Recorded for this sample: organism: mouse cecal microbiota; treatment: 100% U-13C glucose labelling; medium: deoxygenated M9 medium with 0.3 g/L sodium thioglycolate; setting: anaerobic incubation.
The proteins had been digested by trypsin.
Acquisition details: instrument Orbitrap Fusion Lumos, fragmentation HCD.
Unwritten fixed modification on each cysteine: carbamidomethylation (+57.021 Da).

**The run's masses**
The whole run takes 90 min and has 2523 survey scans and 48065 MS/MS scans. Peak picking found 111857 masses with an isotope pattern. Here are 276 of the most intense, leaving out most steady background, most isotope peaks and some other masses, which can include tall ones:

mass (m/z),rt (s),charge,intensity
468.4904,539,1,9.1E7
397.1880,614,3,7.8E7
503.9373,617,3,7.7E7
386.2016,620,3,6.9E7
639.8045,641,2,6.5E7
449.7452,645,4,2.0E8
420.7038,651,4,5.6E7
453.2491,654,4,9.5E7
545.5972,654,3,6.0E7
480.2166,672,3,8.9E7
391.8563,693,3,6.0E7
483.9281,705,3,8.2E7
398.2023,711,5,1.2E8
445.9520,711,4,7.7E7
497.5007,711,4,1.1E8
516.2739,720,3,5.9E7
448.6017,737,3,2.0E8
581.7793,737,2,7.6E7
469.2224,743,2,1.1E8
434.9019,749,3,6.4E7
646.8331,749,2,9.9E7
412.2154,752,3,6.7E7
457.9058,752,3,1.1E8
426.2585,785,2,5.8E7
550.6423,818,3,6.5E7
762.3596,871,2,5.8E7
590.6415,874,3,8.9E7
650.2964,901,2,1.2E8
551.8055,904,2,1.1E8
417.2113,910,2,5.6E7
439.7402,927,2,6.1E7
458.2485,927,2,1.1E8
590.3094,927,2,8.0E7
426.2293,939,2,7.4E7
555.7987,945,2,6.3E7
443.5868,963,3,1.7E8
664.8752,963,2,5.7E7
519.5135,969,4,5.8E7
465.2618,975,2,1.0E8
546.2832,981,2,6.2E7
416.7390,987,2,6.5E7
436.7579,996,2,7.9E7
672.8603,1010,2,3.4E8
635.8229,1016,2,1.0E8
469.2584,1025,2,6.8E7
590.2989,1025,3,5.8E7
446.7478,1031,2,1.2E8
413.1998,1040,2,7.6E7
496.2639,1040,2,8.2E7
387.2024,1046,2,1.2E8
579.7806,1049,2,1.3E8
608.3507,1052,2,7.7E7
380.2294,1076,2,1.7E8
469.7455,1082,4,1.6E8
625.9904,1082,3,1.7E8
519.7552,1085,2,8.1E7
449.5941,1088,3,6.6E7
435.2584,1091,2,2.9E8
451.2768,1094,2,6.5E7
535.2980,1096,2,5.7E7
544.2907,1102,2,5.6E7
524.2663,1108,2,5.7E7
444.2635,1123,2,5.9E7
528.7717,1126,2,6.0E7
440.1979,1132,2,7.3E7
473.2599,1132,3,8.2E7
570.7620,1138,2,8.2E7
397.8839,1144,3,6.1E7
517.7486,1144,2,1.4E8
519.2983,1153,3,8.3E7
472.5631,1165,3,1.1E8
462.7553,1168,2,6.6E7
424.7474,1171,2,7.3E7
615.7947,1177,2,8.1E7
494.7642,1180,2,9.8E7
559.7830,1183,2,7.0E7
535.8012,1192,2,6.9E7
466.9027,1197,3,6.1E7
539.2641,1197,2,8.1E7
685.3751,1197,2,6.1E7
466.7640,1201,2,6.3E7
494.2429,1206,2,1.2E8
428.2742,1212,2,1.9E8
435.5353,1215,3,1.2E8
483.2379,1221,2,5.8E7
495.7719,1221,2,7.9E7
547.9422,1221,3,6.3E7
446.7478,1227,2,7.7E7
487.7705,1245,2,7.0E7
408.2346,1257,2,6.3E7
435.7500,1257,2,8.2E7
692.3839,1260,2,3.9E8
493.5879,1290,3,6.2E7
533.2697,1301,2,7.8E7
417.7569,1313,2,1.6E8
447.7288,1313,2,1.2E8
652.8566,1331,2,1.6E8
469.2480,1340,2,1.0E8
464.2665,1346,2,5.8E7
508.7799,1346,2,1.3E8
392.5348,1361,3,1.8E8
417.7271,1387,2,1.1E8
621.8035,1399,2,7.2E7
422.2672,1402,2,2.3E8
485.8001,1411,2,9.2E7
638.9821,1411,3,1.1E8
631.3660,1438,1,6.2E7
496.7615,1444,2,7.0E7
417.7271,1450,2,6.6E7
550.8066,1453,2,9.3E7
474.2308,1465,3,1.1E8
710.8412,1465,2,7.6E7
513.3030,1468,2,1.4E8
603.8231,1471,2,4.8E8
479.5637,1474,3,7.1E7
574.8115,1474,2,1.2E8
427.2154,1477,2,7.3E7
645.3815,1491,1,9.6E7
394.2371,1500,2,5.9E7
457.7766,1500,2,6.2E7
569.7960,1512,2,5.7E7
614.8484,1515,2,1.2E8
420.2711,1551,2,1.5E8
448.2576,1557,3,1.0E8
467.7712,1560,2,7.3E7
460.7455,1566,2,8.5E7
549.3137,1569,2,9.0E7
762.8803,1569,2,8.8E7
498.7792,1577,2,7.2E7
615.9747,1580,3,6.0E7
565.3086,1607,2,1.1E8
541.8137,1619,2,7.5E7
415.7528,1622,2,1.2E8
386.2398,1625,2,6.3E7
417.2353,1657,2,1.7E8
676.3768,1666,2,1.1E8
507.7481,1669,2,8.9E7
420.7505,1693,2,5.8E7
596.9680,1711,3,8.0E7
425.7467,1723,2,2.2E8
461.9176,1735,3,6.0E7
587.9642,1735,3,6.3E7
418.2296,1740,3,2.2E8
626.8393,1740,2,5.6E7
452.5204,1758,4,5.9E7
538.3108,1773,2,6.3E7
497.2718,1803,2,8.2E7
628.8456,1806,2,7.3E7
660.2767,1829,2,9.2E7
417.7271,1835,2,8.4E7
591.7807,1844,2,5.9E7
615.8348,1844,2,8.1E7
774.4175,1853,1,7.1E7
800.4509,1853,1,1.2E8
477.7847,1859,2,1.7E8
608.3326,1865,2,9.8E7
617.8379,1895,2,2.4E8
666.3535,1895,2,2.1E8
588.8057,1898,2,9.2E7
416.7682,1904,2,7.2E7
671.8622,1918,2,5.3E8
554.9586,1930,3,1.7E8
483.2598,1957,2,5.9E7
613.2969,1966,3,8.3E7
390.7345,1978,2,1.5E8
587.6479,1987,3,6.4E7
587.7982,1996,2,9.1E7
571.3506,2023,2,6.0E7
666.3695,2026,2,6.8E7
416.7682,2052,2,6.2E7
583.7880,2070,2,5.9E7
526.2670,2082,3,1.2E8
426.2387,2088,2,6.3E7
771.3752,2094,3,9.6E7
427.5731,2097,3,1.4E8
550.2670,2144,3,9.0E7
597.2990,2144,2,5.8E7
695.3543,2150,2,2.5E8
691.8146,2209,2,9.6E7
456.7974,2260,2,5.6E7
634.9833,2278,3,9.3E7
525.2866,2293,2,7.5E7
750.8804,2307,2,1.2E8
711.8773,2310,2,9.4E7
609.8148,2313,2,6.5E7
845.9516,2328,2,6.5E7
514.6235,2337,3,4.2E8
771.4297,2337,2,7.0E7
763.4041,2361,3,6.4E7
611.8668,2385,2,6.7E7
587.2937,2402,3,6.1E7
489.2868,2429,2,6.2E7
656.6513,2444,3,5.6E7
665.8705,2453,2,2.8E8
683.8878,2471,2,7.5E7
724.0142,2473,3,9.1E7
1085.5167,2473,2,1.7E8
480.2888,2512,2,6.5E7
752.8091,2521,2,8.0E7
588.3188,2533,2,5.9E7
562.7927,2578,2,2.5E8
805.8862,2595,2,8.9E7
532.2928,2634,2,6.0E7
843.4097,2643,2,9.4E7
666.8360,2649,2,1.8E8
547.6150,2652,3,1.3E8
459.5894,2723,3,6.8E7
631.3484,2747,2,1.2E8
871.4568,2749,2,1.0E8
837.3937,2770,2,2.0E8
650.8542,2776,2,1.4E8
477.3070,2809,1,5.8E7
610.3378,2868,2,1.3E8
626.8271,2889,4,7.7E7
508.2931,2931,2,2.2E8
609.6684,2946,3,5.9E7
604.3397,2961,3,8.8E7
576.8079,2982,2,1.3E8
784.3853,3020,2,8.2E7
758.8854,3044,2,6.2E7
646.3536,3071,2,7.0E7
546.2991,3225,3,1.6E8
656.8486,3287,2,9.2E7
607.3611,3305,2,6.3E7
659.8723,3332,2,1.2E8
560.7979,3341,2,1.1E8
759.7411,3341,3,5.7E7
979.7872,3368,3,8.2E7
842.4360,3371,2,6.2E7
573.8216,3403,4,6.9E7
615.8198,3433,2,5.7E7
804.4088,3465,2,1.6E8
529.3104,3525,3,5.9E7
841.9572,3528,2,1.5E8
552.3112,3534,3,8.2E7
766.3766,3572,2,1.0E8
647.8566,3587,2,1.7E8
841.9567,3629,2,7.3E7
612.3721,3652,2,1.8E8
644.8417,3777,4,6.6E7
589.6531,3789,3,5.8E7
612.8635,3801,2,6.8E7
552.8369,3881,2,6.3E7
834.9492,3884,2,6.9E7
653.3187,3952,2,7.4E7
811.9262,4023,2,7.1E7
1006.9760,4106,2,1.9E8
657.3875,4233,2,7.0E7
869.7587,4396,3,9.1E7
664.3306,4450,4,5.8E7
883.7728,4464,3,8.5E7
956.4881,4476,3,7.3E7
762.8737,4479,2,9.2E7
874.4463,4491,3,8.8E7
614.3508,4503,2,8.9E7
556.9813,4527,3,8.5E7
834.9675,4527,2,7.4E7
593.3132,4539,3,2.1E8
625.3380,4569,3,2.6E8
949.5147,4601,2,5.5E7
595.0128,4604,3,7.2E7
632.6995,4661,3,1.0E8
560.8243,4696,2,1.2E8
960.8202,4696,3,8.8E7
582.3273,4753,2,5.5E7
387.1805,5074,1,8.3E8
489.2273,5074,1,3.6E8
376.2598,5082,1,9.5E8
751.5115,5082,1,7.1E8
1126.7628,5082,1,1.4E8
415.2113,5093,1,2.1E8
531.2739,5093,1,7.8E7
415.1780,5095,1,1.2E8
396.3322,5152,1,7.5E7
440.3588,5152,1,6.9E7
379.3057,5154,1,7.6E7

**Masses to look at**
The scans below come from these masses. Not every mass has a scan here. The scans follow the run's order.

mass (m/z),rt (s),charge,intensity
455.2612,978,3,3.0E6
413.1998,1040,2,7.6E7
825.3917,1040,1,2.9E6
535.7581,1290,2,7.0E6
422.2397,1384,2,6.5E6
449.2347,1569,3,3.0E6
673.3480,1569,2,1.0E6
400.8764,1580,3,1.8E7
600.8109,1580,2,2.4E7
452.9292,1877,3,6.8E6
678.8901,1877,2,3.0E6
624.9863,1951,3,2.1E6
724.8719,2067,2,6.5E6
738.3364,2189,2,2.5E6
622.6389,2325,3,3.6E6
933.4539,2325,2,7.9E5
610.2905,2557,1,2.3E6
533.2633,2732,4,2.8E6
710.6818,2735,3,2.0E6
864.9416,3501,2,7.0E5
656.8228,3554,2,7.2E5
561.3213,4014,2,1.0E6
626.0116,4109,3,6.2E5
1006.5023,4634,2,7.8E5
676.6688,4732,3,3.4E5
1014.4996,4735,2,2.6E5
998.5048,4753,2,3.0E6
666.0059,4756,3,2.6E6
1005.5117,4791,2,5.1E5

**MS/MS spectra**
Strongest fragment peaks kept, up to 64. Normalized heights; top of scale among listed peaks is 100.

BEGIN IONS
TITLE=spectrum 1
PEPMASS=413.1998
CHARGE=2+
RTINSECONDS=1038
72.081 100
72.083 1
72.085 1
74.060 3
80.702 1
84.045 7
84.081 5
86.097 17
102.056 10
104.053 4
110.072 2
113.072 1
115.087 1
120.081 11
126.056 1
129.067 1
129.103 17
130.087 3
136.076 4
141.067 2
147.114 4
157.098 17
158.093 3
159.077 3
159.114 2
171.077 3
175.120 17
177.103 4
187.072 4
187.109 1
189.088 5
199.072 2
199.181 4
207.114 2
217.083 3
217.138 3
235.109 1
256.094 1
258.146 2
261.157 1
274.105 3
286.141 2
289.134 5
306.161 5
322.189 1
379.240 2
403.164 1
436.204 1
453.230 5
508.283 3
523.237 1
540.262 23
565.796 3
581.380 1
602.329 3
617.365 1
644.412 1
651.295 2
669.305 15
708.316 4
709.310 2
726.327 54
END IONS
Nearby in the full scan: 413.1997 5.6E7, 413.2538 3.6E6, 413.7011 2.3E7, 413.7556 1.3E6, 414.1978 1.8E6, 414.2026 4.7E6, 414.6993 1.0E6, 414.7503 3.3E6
Fragment annotation: 175.120: y1 +R, 306.161: y2 +M, 453.230: y3 +F, 540.262: y4 +S, 669.305: y5 +E, 726.327: y6 +G, 157.098: b2 +VG, 286.141: b3 +E, 158.093: y1-NH3, 289.134: y2-NH3, 436.204: y3-NH3, 523.237: y4-NH3, 651.295: y5-H2O, 708.316: y6-H2O, 129.103: a2, 258.146: a3, 159.077: internal GE-CO, 187.072: internal GE, 189.088: internal ES-CO, 199.072: internal ES-H2O, 207.114: internal SF-CO, 217.083: internal ES, 235.109: internal SF, 256.094: internal GES-H2O, 274.105: internal GES, 72.081: imm(V), 84.045: imm(E-H2O), 102.056: imm(E), 104.053: imm(M), 120.081: imm(F)
Shortlist: {"VGESFMR": "99%"}

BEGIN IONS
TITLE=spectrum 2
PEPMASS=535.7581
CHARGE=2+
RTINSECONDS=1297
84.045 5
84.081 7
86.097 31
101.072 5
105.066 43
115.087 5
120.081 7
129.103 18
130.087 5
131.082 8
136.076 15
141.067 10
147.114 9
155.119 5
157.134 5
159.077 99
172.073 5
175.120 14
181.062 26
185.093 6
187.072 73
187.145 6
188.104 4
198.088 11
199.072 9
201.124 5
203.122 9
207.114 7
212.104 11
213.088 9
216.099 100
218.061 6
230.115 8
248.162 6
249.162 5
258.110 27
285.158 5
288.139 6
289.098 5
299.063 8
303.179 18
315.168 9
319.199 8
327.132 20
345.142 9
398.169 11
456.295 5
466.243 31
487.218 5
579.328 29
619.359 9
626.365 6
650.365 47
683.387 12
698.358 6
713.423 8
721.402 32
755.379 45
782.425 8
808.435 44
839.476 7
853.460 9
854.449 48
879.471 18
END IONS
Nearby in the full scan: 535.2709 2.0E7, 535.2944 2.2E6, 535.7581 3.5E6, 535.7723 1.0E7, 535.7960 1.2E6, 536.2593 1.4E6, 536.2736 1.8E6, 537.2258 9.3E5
Fragment annotation: 175.120: y1 +R, 456.295: y4 +API, 619.359: y5 +Y, 782.425: y6 +Y, 853.460: y7 +A, 218.061: b2 +GC, 289.098: b3 +A, 86.097: imm(L/I), 136.076: imm(Y)
Shortlist: {"GCAYYAPIR": "90%"}
Another precursor seems to contribute: SQVGTMFATK (2+), giving 147.114: y1, 216.099: b2, 248.162: y2, 315.168: b3, 319.199: y3, 698.358: y6, 755.379: y7, 854.449: y8

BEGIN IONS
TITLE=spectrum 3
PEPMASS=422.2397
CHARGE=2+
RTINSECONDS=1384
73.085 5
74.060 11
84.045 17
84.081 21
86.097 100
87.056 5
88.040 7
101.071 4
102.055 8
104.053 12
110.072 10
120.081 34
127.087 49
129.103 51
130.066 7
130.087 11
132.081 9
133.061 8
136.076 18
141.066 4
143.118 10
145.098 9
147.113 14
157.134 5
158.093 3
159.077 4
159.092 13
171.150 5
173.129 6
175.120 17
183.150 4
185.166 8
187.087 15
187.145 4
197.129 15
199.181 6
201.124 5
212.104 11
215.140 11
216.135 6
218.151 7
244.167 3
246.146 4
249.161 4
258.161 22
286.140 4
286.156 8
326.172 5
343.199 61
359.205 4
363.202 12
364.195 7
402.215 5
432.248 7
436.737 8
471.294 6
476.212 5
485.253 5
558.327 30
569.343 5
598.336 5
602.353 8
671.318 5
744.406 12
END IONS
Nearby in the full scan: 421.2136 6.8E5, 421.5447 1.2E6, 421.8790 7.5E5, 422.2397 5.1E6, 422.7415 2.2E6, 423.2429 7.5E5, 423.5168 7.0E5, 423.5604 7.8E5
Fragment annotation: 246.146: y2 +NI, 343.199: y3 +P, 471.294: y4 +K, 558.327: y5 +S, 744.406: y6 +W, 286.156: b2 +VW, 598.336: b5 +SKP, 326.172: y3-NH3, 364.195: y6-NH3 2+, 258.161: a2, 402.215: internal WSK, 84.081: imm(K-NH3), 86.097: imm(L/I), 87.056: imm(N), 159.092: imm(W)
Shortlist: {"VWSKPNI": "98%"}

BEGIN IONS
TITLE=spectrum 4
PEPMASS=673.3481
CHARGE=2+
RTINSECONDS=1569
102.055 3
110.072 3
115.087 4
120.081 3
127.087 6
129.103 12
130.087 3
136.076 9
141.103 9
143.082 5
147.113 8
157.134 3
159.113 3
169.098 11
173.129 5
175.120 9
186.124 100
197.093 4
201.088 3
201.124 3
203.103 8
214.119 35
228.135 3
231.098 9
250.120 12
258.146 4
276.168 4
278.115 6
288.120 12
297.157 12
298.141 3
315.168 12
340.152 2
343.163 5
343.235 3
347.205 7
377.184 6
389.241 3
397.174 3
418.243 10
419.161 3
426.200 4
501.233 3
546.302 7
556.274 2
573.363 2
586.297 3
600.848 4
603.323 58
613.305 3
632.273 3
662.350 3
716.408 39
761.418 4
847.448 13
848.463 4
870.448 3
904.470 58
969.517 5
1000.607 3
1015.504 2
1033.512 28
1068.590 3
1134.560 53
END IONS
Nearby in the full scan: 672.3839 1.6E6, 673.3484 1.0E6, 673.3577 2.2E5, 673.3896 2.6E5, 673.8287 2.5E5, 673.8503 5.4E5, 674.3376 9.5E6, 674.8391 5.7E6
Fragment annotation: 147.113: y1 +K, 343.235: y3 +PV, 870.448: y7, 969.517: y8 +V, 1068.590: y9 +V, 278.115: b2 +NY, 377.184: b3 +V, 129.103: y1-H2O, 130.087: y1-NH3, 586.297: b5-H2O, 250.120: a2, 110.072: imm(H), 120.081: imm(F), 136.076: imm(Y)
Shortlist: {"NYVVQFDHPVK": "90%"}
Another precursor seems to contribute: AAAEADKIAILEK (2+), giving 143.082: b2, 214.119: b3, 343.163: b4, 389.241: y3, 573.363: y5, 1000.607: y9

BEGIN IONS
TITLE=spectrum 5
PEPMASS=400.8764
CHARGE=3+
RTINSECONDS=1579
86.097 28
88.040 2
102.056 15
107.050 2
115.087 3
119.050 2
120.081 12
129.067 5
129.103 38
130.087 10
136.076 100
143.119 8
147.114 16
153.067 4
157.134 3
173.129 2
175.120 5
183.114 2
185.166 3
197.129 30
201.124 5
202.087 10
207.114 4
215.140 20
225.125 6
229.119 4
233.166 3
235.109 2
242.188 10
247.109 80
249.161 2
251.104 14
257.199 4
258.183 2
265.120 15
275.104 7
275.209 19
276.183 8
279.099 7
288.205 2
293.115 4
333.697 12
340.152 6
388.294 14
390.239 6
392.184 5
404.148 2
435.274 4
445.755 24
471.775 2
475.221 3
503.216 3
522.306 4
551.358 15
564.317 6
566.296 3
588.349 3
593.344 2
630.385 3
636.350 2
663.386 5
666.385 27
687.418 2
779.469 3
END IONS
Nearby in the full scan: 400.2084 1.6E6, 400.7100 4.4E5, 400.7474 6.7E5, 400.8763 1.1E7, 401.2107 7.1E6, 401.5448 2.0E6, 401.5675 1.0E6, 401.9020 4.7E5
Fragment annotation: 147.114: y1 +K, 275.209: y2 +K, 388.294: y3 +L, 551.358: y4 +Y, 276.183: y4 2+, 666.385: y5 +D, 333.697: y5 2+, 779.469: y6 +I, 390.239: y6 2+, 293.115: b2 +EY, 129.103: y1-H2O, 130.087: y1-NH3, 257.199: y2-H2O, 258.183: y2-NH3, 445.755: y7-H2O 2+, 275.104: b2-H2O, 404.148: b3-H2O, 102.056: a1, 265.120: a2, 201.124: internal ID-CO, 229.119: internal ID, 242.188: internal LK, 251.104: internal DY-CO, 279.099: internal DY, 392.184: internal IDY, 86.097: imm(L/I), 88.040: imm(D), 136.076: imm(Y)
Shortlist: {"EYEIDYLKK": "99%"}

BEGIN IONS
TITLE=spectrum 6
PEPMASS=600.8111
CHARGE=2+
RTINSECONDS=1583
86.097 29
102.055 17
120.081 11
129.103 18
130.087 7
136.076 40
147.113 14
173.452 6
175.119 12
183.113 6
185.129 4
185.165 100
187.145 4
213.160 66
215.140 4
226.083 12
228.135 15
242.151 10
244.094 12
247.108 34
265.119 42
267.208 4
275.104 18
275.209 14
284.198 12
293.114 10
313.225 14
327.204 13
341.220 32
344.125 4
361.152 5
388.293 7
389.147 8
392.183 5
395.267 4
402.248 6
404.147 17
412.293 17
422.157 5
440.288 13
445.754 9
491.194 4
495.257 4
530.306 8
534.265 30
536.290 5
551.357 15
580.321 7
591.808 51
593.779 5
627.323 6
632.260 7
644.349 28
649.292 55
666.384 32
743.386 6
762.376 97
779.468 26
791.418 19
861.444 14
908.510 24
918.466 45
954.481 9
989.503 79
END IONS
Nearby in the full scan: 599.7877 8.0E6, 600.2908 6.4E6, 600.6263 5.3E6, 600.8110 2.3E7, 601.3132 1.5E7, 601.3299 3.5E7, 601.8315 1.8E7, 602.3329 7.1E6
The same neutral mass as scan 5, in a different charge state and at about the same time. Shared peaks include scan 5's b2, y1, y2, y3, y4, y5 and y6.
Fragment annotation: 147.113: y1 +K, 275.209: y2 +K, 388.293: y3 +L, 551.357: y4 +Y, 666.384: y5 +D, 779.468: y6 +I, 908.510: y7 +E, 536.290: y8 2+ +Y, 293.114: b2 +EY, 422.157: b3 +E, 129.103: y1-H2O, 130.087: y1-NH3, 445.754: y7-H2O 2+, 275.104: b2-H2O, 404.147: b3-H2O, 632.260: b5-H2O, 102.055: a1, 265.119: a2, 591.808: precursor-H2O 2+, 392.183: internal IDY, 86.097: imm(L/I), 136.076: imm(Y)
Shortlist: {"EYEIDYLKK": "99%"}
Another precursor seems to contribute: VLAGVLDSNASR (2+), giving 175.119: y1, 213.160: b2, 284.198: b3, 341.220: b4, 440.288: b5, 534.265: y5, 649.292: y6, 762.376: y7, 861.444: y8, 918.466: y9, 989.503: y10

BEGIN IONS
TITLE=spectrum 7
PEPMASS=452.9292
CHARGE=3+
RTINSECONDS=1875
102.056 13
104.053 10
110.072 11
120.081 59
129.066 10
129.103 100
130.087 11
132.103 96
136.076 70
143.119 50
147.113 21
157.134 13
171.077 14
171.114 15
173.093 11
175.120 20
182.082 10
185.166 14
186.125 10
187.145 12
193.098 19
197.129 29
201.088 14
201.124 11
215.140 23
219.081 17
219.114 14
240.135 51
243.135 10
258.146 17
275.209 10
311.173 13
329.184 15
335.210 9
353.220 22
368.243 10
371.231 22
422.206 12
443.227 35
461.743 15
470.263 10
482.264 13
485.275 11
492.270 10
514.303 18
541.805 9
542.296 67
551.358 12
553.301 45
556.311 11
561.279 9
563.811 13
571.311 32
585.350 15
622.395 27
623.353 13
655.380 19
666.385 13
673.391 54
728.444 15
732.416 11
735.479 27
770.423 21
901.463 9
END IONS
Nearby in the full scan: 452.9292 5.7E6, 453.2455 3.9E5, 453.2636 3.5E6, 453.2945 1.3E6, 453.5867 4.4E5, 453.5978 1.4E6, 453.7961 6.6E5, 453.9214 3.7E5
Fragment annotation: 132.103: y1 +I, 673.391: y7, 258.146: b2 +EK, 371.231: b3 +I, 571.311: b5 +EA, 563.811: b11 2+, 655.380: y7-H2O, 240.135: b2-H2O, 353.220: b3-H2O, 482.264: b4-H2O, 553.301: b5-H2O, 666.385: b6-H2O, 102.056: a1, 311.173: internal KAE-H2O, 329.184: internal KAE
Shortlist: {"EKIEALGGKAEVI": "99%"}

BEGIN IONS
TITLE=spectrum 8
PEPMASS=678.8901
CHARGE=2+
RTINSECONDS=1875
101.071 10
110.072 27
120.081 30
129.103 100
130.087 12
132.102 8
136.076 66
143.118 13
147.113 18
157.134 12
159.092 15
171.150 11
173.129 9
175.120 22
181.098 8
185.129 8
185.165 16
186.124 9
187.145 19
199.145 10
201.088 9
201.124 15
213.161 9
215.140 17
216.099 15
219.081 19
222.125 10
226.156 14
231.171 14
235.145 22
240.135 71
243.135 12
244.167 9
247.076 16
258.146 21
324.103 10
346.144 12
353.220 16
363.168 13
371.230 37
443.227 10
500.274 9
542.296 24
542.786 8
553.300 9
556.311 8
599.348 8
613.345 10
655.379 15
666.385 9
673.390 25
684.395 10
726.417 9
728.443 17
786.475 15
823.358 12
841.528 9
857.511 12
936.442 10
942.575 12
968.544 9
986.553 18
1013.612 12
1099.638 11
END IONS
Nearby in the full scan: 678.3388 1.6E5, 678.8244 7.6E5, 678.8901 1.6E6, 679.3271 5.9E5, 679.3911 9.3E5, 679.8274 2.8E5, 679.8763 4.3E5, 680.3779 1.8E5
Same neutral mass as scan 7, at another charge and at about the same time. Recurring here: scan 7's b2, b3, y1 and y7.
Fragment annotation: 132.102: y1 +I, 231.171: y2 +V, 673.390: y7, 786.475: y8 +L, 857.511: y9 +A, 986.553: y10 +E, 1099.638: y11 +I, 258.146: b2 +EK, 371.230: b3 +I, 500.274: b4 +E, 684.395: b6 +AL, 613.345: b12 2+, 213.161: y2-H2O, 599.348: y6-NH3, 655.379: y7-H2O, 968.544: y10-H2O, 240.135: b2-H2O, 353.220: b3-H2O, 553.300: b5-H2O, 666.385: b6-H2O
Shortlist: {"EKIEALGGKAEVI": "99%"}

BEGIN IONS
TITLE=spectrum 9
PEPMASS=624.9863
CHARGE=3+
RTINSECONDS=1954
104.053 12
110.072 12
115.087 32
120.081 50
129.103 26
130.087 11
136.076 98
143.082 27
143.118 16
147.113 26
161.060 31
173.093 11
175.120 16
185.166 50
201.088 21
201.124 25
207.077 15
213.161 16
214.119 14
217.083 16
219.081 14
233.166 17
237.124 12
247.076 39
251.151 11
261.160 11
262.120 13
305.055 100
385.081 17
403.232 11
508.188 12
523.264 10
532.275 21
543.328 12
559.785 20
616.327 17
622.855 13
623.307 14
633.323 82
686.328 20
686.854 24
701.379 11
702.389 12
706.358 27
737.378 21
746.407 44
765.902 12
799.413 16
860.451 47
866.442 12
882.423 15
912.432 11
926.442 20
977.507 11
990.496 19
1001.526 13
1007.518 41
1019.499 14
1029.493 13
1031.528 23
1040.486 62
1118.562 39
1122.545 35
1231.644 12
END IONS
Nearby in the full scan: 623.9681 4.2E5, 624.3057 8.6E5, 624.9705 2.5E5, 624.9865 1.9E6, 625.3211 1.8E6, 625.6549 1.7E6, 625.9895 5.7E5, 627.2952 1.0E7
Fragment annotation: 147.113: y1 +K, 990.496: y10, 1118.562: y12 +AG, 559.785: y12 2+, 1231.644: y13 +I, 616.327: y13 2+, 701.379: y15 2+ +GI, 765.902: y16 2+ +E, 143.082: b2 +AA, 214.119: b3 +A, 129.103: y1-H2O, 130.087: y1-NH3, 737.378: b8-H2O, 115.087: a2, 110.072: imm(H), 136.076: imm(Y)
Shortlist: {"AAAEEGIIAGGGSAYIHASK": "40%"}

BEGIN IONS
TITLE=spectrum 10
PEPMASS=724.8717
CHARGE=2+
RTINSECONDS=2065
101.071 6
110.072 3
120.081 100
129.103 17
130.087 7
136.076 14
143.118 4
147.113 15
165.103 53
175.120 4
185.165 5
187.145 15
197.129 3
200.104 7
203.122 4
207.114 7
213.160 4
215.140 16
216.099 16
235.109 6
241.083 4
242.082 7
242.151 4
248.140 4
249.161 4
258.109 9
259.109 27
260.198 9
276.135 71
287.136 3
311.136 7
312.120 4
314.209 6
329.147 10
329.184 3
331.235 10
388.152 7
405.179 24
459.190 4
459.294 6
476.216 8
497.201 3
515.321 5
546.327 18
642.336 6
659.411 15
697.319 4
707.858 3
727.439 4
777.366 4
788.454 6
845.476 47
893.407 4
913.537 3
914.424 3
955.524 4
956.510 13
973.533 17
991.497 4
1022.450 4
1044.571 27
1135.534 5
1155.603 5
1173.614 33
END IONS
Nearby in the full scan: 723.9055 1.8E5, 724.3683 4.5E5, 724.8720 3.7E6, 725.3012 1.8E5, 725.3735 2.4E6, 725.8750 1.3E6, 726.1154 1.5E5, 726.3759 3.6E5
Fragment annotation: 147.113: y1 +K, 260.198: y2 +L, 331.235: y3 +A, 459.294: y4 +Q, 546.327: y5 +S, 659.411: y6 +L, 788.454: y7 +E, 845.476: y8 +G, 973.533: y9 +Q, 1044.571: y10 +A, 1173.614: y11 +E, 276.135: b2 +FQ, 405.179: b3 +E, 476.216: b4 +A, 129.103: y1-H2O, 130.087: y1-NH3, 314.209: y3-NH3, 955.524: y9-H2O, 956.510: y9-NH3, 1155.603: y11-H2O, 642.336: y12-H2O 2+, 259.109: b2-NH3, 388.152: b3-NH3, 459.190: b4-NH3, 248.140: a2, 200.104: internal AQ, 216.099: internal SQ, 258.109: internal QE, 287.136: internal SQA, 311.136: internal QEA-H2O, 329.147: internal QEA, 329.184: internal LSQ, 101.071: imm(Q), 120.081: imm(F)
Shortlist: {"FQEAQGELSQALK": "99%"}

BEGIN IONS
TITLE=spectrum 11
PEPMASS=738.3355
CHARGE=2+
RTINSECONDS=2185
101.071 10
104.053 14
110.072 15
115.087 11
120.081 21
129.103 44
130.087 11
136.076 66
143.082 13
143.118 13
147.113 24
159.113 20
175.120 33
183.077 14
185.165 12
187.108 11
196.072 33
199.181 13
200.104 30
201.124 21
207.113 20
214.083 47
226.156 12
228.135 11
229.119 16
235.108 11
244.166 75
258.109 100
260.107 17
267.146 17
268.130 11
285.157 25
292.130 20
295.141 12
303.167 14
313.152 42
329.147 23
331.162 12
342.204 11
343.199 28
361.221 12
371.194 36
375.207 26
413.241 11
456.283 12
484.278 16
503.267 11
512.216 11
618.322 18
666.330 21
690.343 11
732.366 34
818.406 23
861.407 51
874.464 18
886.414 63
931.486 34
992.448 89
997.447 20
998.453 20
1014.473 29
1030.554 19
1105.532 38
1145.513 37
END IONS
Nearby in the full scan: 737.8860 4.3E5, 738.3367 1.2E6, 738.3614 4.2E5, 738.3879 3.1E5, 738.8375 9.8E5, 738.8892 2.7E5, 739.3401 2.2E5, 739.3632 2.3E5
Fragment annotation: none
Shortlist: no reliable match
Several fragments fit a peptide of similar m/z: AADLLMENGAESVR (2+), giving 143.082: b2, 175.120: y1, 258.109: b3, 361.221: y3, 371.194: b4, 484.278: b5, 618.322: y6, 732.366: y7, 861.407: y8, 992.448: y9, 1105.532: y10

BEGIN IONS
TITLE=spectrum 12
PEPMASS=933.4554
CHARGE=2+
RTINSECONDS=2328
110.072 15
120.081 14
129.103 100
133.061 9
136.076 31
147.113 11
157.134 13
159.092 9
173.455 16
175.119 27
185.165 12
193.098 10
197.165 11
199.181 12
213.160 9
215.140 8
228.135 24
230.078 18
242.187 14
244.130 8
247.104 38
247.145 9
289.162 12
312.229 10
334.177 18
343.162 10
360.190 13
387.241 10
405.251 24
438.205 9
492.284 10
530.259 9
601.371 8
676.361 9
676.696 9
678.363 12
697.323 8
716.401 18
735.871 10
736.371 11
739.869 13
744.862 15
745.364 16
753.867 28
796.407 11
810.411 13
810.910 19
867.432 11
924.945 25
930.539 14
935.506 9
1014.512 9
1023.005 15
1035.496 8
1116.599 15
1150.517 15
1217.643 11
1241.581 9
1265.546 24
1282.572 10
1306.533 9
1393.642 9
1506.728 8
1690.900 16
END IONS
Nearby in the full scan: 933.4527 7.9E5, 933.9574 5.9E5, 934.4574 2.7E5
Fragment annotation: 133.061: y1 +N, 247.104: y2 +N, 360.190: y3 +I, 601.371: y5 +KL, 716.401: y6 +D, 242.187: b2 +KL, 405.251: b3 +Y, 492.284: b4 +S, 678.363: b5 +W, 1035.496: b8 +NNE, 1150.517: b9 +D, 1265.546: b10 +D, 1393.642: b11 +K, 697.323: b11 2+, 1506.728: b12 +L, 753.867: b12 2+, 810.411: b13 2+ +I, 867.432: b14 2+ +N, 230.078: y2-NH3, 343.162: y3-NH3, 387.241: b3-H2O, 744.862: b12-H2O 2+, 924.945: precursor-NH3 2+, 228.135: internal IN, 244.130: internal DK, 136.076: imm(Y), 159.092: imm(W), 745.364: b12-H2O 2+ isotope, 810.910: b13 2+ isotope
Shortlist: {"KLYSWNNEDDKLINN": "99%"}

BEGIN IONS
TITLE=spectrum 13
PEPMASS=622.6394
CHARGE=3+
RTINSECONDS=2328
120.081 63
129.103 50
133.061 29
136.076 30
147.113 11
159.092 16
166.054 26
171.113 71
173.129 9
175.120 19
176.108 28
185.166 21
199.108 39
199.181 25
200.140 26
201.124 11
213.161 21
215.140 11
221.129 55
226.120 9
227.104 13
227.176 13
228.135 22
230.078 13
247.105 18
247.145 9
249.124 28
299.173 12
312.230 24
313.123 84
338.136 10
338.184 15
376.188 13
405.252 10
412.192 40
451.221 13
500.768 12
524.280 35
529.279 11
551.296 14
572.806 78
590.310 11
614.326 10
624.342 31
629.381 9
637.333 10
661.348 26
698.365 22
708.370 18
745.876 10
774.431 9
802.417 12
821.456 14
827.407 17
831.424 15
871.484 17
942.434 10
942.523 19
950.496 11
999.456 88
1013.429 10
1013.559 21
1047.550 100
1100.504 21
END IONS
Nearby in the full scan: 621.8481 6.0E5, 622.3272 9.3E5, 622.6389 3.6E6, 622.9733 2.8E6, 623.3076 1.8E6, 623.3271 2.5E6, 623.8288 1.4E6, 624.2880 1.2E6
The same neutral mass as scan 12, at another charge and at about the same time. Shared peaks include that scan's b3, y1 and y2.
Fragment annotation: 133.061: y1 +N, 247.105: y2 +N, 831.424: y7, 405.252: b3 +KLY, 230.078: y2-NH3, 942.434: y8-H2O, 136.076: imm(Y), 159.092: imm(W)
Shortlist: {"KLYSWNNEDDKLINN": "90%"}

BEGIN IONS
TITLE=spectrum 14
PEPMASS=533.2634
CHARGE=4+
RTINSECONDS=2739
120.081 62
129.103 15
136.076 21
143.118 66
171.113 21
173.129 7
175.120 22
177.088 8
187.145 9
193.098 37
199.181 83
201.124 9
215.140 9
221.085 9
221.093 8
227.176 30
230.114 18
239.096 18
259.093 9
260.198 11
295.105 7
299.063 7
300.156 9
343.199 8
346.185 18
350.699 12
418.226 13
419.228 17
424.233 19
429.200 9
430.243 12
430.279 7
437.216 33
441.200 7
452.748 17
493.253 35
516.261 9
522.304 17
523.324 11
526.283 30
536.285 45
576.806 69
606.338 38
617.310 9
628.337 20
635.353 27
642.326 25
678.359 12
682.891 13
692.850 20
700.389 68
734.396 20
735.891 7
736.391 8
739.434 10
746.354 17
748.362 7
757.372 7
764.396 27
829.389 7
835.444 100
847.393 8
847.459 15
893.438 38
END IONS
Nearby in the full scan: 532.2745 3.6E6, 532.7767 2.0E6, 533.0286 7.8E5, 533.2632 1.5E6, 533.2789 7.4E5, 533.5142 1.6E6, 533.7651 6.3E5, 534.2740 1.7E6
Fragment annotation: 175.120: y1 +R, 452.748: y7 2+, 526.283: y8 2+ +F, 576.806: y9 2+ +T, 642.326: y10 2+ +M, 692.850: y11 2+ +T, 757.372: y12 2+ +E, 516.261: b4, 617.310: b5 +T, 746.354: b6 +E, 748.362: y12-H2O 2+, 300.156: b5-H2O 2+, 829.389: b7-H2O, 120.081: imm(F)
Shortlist: {"MRDITETMTFTTEEIRR": "99%"}
Another precursor seems to contribute: GIEEVVFDR (2+), giving 171.113: b2, 429.200: b4, 437.216: y3, 536.285: y4, 635.353: y5, 764.396: y6, 893.438: y7

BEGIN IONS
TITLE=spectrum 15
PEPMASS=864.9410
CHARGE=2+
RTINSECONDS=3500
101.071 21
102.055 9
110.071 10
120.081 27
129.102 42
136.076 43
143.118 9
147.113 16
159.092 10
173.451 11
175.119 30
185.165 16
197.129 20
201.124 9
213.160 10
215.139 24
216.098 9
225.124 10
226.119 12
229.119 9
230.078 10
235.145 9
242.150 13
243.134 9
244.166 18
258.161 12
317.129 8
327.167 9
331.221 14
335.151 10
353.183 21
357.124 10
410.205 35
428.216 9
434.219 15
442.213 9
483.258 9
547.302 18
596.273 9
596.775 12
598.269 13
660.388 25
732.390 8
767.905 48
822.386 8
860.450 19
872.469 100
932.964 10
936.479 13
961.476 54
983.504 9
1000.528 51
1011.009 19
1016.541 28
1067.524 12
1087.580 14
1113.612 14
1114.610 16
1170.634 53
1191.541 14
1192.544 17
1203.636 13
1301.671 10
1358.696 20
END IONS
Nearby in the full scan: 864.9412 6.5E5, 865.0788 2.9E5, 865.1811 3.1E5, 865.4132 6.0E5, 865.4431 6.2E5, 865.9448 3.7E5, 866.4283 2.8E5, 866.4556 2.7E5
Fragment annotation: 175.119: y1 +R, 335.151: y2 +C, 434.219: y3 +V, 547.302: y4 +I, 660.388: y5 +I, 872.469: y7 +PD, 1000.528: y8 +Q, 1113.612: y9 +I, 1170.634: y10 +G, 1301.671: y11 +M, 1358.696: y12 +G, 243.134: b2 +EL, 428.216: b4 +QG, 983.504: y8-NH3, 225.124: b2-H2O, 353.183: b3-H2O, 410.205: b4-H2O, 598.269: b6-H2O, 102.055: a1, 215.139: a2, 185.165: internal IV-CO, 201.124: internal DI-CO, 213.160: internal IV, 226.119: internal QP, 229.119: internal DI, 242.150: internal LQ, 317.129: internal QGM, 101.071: imm(Q), 1114.610: y9 isotope
Shortlist: {"ELQGMGIQPDIIVCR": "99%"}

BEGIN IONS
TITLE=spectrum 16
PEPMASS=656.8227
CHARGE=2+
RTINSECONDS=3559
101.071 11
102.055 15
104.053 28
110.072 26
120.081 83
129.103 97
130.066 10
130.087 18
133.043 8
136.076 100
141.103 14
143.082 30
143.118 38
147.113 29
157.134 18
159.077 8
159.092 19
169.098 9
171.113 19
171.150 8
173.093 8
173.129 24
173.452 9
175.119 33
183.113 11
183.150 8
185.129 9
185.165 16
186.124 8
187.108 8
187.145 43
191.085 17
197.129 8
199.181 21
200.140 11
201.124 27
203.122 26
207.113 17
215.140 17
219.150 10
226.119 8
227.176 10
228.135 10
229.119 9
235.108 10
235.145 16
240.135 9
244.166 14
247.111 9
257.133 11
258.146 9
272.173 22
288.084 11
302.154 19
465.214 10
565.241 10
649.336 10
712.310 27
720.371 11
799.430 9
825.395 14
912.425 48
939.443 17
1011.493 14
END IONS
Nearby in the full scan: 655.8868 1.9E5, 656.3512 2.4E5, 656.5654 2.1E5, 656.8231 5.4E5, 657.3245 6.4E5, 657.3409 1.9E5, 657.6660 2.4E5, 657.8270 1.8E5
Fragment annotation: 175.119: y1 +R, 565.241: y4 +ETC, 712.310: y5 +F, 825.395: y6 +I, 912.425: y7 +S, 1011.493: y8 +V, 171.113: b2 +GI, 302.154: b3 +M, 143.118: a2, 102.055: imm(E), 104.053: imm(M), 120.081: imm(F), 133.043: imm(C(cam))
Shortlist: {"GIMVSIFETCR": "99%"}

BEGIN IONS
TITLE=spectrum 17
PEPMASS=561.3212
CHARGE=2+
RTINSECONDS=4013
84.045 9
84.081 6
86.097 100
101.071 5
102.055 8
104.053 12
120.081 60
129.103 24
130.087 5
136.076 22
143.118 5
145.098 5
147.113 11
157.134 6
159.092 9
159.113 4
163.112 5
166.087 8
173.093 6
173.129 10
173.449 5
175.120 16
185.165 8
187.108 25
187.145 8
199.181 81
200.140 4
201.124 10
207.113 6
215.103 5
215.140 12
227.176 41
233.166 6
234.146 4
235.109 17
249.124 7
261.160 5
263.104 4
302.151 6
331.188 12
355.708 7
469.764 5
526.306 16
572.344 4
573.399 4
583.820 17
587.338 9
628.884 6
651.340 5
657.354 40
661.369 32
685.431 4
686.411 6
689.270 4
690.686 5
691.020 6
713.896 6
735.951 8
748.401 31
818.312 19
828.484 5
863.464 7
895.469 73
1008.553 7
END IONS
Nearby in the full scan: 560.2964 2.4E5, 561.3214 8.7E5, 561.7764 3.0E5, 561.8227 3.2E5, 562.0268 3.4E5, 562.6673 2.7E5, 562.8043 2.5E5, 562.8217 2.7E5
Fragment annotation: 175.120: y1 +R, 661.369: y5, 331.188: y5 2+, 748.401: y6 +S, 895.469: y7 +F, 1008.553: y8 +L, 227.176: b2 +LL, 199.181: a2, 207.113: internal FS-CO, 233.166: internal LF-CO, 235.109: internal FS, 261.160: internal LF, 84.045: imm(E-H2O), 86.097: imm(L/I), 102.055: imm(E), 120.081: imm(F)
Shortlist: {"LLFSPEFLR": "30%", "IIFSPEFLR": "30%", "ILFSPEFLR": "30%"}

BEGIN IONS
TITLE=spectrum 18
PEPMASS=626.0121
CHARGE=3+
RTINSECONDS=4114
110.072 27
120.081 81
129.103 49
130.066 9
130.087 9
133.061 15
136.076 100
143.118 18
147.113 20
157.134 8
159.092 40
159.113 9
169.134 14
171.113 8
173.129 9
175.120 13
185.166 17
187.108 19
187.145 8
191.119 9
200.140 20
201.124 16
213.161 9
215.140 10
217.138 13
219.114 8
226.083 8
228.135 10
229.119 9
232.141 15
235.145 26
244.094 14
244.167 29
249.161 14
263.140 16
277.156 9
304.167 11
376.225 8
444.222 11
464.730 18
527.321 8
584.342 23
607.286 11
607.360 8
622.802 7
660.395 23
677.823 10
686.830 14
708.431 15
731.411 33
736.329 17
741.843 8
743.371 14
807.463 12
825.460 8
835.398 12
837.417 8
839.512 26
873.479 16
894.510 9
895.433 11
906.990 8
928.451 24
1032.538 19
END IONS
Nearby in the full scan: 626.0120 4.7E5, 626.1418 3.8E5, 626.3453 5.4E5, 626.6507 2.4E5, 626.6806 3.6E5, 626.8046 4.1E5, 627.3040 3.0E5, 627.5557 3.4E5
Fragment annotation: 147.113: y1 +K, 244.167: y2 +P, 527.321: y5 +PSV, 584.342: y6 +G, 731.411: y7 +F, 1032.538: b10, 129.103: y1-H2O, 130.087: y1-NH3, 120.081: imm(F), 136.076: imm(Y)
Shortlist: {"GYKVGLLDADIFGPSVPK": "90%"}

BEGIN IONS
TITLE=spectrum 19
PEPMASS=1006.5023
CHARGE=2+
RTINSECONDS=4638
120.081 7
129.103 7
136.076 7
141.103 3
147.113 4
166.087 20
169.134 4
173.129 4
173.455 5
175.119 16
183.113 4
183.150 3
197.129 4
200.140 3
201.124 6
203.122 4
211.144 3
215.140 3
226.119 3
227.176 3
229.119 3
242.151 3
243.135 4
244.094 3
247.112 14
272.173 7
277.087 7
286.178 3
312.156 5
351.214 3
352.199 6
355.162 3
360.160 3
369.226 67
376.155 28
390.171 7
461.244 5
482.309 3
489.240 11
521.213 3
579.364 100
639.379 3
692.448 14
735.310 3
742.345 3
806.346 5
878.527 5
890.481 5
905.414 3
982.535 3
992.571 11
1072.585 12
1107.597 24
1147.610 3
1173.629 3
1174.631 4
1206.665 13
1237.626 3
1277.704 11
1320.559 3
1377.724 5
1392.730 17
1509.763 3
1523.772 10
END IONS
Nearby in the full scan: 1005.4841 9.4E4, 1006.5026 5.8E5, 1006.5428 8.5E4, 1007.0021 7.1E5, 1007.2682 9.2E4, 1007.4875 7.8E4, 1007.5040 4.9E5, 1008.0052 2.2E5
Fragment annotation: 175.119: y1 +R, 272.173: y2 +P, 369.226: y3 +P, 482.309: y4 +L, 579.364: y5 +P, 692.448: y6 +I, 878.527: y7 +W, 992.571: y8 +N, 1107.597: y9 +D, 1206.665: y10 +V, 1277.704: y11 +A, 1392.730: y12 +D, 1523.772: y13 +M, 247.112: b2 +VM(ox), 376.155: b3 +E, 489.240: b4 +L, 735.310: b6 +MD, 806.346: b7 +A, 905.414: b8 +V, 1320.559: b11 +DNW, 351.214: y3-H2O, 352.199: y3-NH3, 183.113: b2-CH4SO, 312.156: b3-CH4SO, 742.345: b7-CH4SO, 461.244: a4, 183.150: internal IP-CO, 211.144: internal IP, 215.140: internal EL-CO, 243.135: internal EL, 277.087: internal M(ox)E, 360.160: internal LMD, 390.171: internal M(ox)EL, 521.213: internal M(ox)ELM
Shortlist: {"VM(ox)ELMDAVDNWIPLPPR": "99%"}

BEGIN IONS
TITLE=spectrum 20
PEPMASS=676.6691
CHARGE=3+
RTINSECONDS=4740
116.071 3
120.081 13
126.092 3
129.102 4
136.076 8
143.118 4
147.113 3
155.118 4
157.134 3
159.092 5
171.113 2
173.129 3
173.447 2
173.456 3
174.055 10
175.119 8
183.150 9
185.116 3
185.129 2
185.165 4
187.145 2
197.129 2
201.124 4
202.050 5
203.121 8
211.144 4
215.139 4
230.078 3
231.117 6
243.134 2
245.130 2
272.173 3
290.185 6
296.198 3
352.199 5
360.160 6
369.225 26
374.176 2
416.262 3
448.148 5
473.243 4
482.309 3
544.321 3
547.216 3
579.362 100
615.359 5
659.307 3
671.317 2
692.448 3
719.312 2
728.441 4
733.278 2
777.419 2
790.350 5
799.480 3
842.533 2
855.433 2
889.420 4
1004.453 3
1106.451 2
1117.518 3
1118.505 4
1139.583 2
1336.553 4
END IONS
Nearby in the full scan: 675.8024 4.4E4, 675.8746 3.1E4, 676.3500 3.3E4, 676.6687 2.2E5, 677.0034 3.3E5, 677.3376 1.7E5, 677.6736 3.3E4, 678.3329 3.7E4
Against scan 19, this peptide measures about 16.00 Da heavier. Recurring here: that scan's y1, y2, y3, y4, y5 and y6. Moved by the same mass: that scan's b11 to 1336.553.
Fragment annotation: 175.119: y1 +R, 272.173: y2 +P, 369.225: y3 +P, 185.116: y3 2+, 482.309: y4 +L, 579.362: y5 +P, 290.185: y5 2+, 692.448: y6 +I, 1139.583: y9 +DNW(diox), 231.117: b2 +VM, 360.160: b3 +E, 473.243: b4 +L, 719.312: b6 +MD, 790.350: b7 +A, 889.420: b8 +V, 1004.453: b9 +D, 1336.553: b11 +NW(diox), 352.199: y3-NH3, 203.121: a2, 143.118: internal AV-CO, 171.113: internal AV, 183.150: internal IP-CO, 211.144: internal IP, 215.139: internal EL-CO, 230.078: internal DN, 243.134: internal EL, 245.130: internal LM, 374.176: internal MEL, 448.148: internal DNW(diox), 547.216: internal VDNW(diox), 159.092: imm(W)
Shortlist: {"VMELMDAVDNW(diox)IPLPPR": "90%"}

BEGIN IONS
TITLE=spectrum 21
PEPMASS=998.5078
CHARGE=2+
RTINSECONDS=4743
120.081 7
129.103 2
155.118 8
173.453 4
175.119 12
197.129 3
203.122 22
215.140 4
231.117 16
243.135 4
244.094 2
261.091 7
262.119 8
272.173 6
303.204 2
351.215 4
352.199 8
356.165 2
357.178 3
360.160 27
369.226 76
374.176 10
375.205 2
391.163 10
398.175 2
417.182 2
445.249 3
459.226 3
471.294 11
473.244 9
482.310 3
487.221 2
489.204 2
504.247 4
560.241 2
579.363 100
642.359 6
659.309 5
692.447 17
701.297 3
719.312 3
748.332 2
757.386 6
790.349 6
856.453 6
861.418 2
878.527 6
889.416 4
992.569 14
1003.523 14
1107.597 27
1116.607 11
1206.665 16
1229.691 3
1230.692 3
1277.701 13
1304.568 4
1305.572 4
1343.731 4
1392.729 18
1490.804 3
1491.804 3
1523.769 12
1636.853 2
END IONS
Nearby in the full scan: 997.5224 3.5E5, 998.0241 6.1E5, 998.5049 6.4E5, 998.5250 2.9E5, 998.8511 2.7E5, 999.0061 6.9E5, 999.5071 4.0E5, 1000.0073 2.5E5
Relative to scan 19, this peptide measures about 15.99 Da lighter. Shared peaks include scan 19's y6, y7, y8, y9, y10, y11, y12 and y13. Moved by the same mass: that scan's b2 to 231.117, b3 to 360.160, b4 to 473.244, b6 to 719.312, b7 to 790.349.
Fragment annotation: 175.119: y1 +R, 272.173: y2 +P, 369.226: y3 +P, 482.310: y4 +L, 579.363: y5 +P, 692.447: y6 +I, 878.527: y7 +W, 992.569: y8 +N, 1107.597: y9 +D, 1206.665: y10 +V, 1277.701: y11 +A, 1392.729: y12 +D, 1523.769: y13 +M, 1636.853: y14 +L, 231.117: b2 +VM, 360.160: b3 +E, 473.244: b4 +L, 719.312: b6 +MD, 790.349: b7 +A, 889.416: b8 +V, 1304.568: b11 +DNW, 351.215: y3-H2O, 352.199: y3-NH3, 701.297: b6-H2O, 203.122: a2, 445.249: a4, 861.418: a8, 215.140: internal EL-CO, 243.135: internal EL, 261.091: internal ME, 356.165: internal MEL-H2O, 374.176: internal MEL, 417.182: internal MDAV, 489.204: internal ELMD, 1305.572: b11 isotope
Shortlist: {"VMELMDAVDNWIPLPPR": "99%"}

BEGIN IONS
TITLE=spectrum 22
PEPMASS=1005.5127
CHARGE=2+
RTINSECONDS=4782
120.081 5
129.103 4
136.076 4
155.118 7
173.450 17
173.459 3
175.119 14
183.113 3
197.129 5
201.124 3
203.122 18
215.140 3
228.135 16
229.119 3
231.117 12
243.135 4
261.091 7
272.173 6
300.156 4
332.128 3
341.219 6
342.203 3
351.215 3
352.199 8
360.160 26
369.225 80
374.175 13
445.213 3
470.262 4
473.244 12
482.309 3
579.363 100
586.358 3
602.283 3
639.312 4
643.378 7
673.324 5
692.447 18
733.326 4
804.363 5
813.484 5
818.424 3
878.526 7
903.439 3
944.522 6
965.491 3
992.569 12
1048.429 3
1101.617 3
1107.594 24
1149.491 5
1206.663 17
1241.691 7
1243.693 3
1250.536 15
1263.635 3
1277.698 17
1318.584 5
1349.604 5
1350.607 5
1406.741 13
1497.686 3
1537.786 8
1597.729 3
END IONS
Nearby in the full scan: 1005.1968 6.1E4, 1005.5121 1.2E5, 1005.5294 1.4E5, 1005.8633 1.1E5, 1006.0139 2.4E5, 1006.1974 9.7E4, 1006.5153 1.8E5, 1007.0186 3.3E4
Fragment annotation: none
Shortlist: not identified

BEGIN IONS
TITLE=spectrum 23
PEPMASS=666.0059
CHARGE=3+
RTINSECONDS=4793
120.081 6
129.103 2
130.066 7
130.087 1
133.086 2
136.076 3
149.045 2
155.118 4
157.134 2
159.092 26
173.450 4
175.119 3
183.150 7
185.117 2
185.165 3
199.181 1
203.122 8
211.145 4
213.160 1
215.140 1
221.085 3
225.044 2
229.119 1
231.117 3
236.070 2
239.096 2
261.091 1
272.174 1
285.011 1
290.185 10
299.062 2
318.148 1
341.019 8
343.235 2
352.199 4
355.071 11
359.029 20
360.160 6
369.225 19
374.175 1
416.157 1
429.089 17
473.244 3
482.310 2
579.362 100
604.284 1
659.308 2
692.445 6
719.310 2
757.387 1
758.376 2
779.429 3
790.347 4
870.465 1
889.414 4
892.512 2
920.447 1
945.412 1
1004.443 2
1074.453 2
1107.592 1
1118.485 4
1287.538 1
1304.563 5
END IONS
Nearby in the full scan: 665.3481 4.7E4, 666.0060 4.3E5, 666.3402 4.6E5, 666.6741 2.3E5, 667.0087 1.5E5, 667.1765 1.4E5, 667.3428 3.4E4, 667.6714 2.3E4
The same neutral mass as scan 21, at another charge. The peaks in common include that scan's b11, y1, y2, y3, y4, y5, y6 and y9.
Fragment annotation: 175.119: y1 +R, 272.174: y2 +P, 369.225: y3 +P, 185.117: y3 2+, 482.310: y4 +L, 579.362: y5 +P, 290.185: y5 2+, 692.445: y6 +I, 1107.592: y9 +DNW, 231.117: b2 +VM, 360.160: b3 +E, 473.244: b4 +L, 604.284: b5 +M, 719.310: b6 +D, 790.347: b7 +A, 889.414: b8 +V, 1004.443: b9 +D, 1118.485: b10 +N, 1304.563: b11 +W, 352.199: y3-NH3, 1287.538: b11-NH3, 203.122: a2, 183.150: internal IP-CO, 211.145: internal IP, 261.091: internal ME, 374.175: internal MEL, 416.157: internal DNW, 159.092: imm(W)
Shortlist: {"VMELMDAVDNWIPLPPR": "99%"}

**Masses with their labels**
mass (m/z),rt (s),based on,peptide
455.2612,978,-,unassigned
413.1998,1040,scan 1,VGESFMR
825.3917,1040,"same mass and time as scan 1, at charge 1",VGESFMR
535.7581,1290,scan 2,GCAYYAPIR
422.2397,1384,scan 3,VWSKPNI
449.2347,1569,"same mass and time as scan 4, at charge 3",NYVVQFDHPVK
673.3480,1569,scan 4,NYVVQFDHPVK
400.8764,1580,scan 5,EYEIDYLKK
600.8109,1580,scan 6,EYEIDYLKK
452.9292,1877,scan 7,EKIEALGGKAEVI
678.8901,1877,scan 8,EKIEALGGKAEVI
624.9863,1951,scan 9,AAAEEGIIAGGGSAYIHASK (only a guess)
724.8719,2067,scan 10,FQEAQGELSQALK
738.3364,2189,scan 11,unassigned
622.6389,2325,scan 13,KLYSWNNEDDKLINN
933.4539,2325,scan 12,KLYSWNNEDDKLINN
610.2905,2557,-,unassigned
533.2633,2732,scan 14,MRDITETMTFTTEEIRR
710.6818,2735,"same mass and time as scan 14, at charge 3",MRDITETMTFTTEEIRR
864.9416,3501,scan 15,ELQGMGIQPDIIVCR
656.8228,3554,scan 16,GIMVSIFETCR
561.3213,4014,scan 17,LLFSPEFLR (I or L uncertain)
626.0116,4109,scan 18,GYKVGLLDADIFGPSVPK
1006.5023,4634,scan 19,VM(ox)ELMDAVDNWIPLPPR
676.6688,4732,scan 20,VMELMDAVDNW(diox)IPLPPR
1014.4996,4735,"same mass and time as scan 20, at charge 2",VMELMDAVDNW(diox)IPLPPR
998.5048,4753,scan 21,VMELMDAVDNWIPLPPR
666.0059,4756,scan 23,VMELMDAVDNWIPLPPR
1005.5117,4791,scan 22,unassigned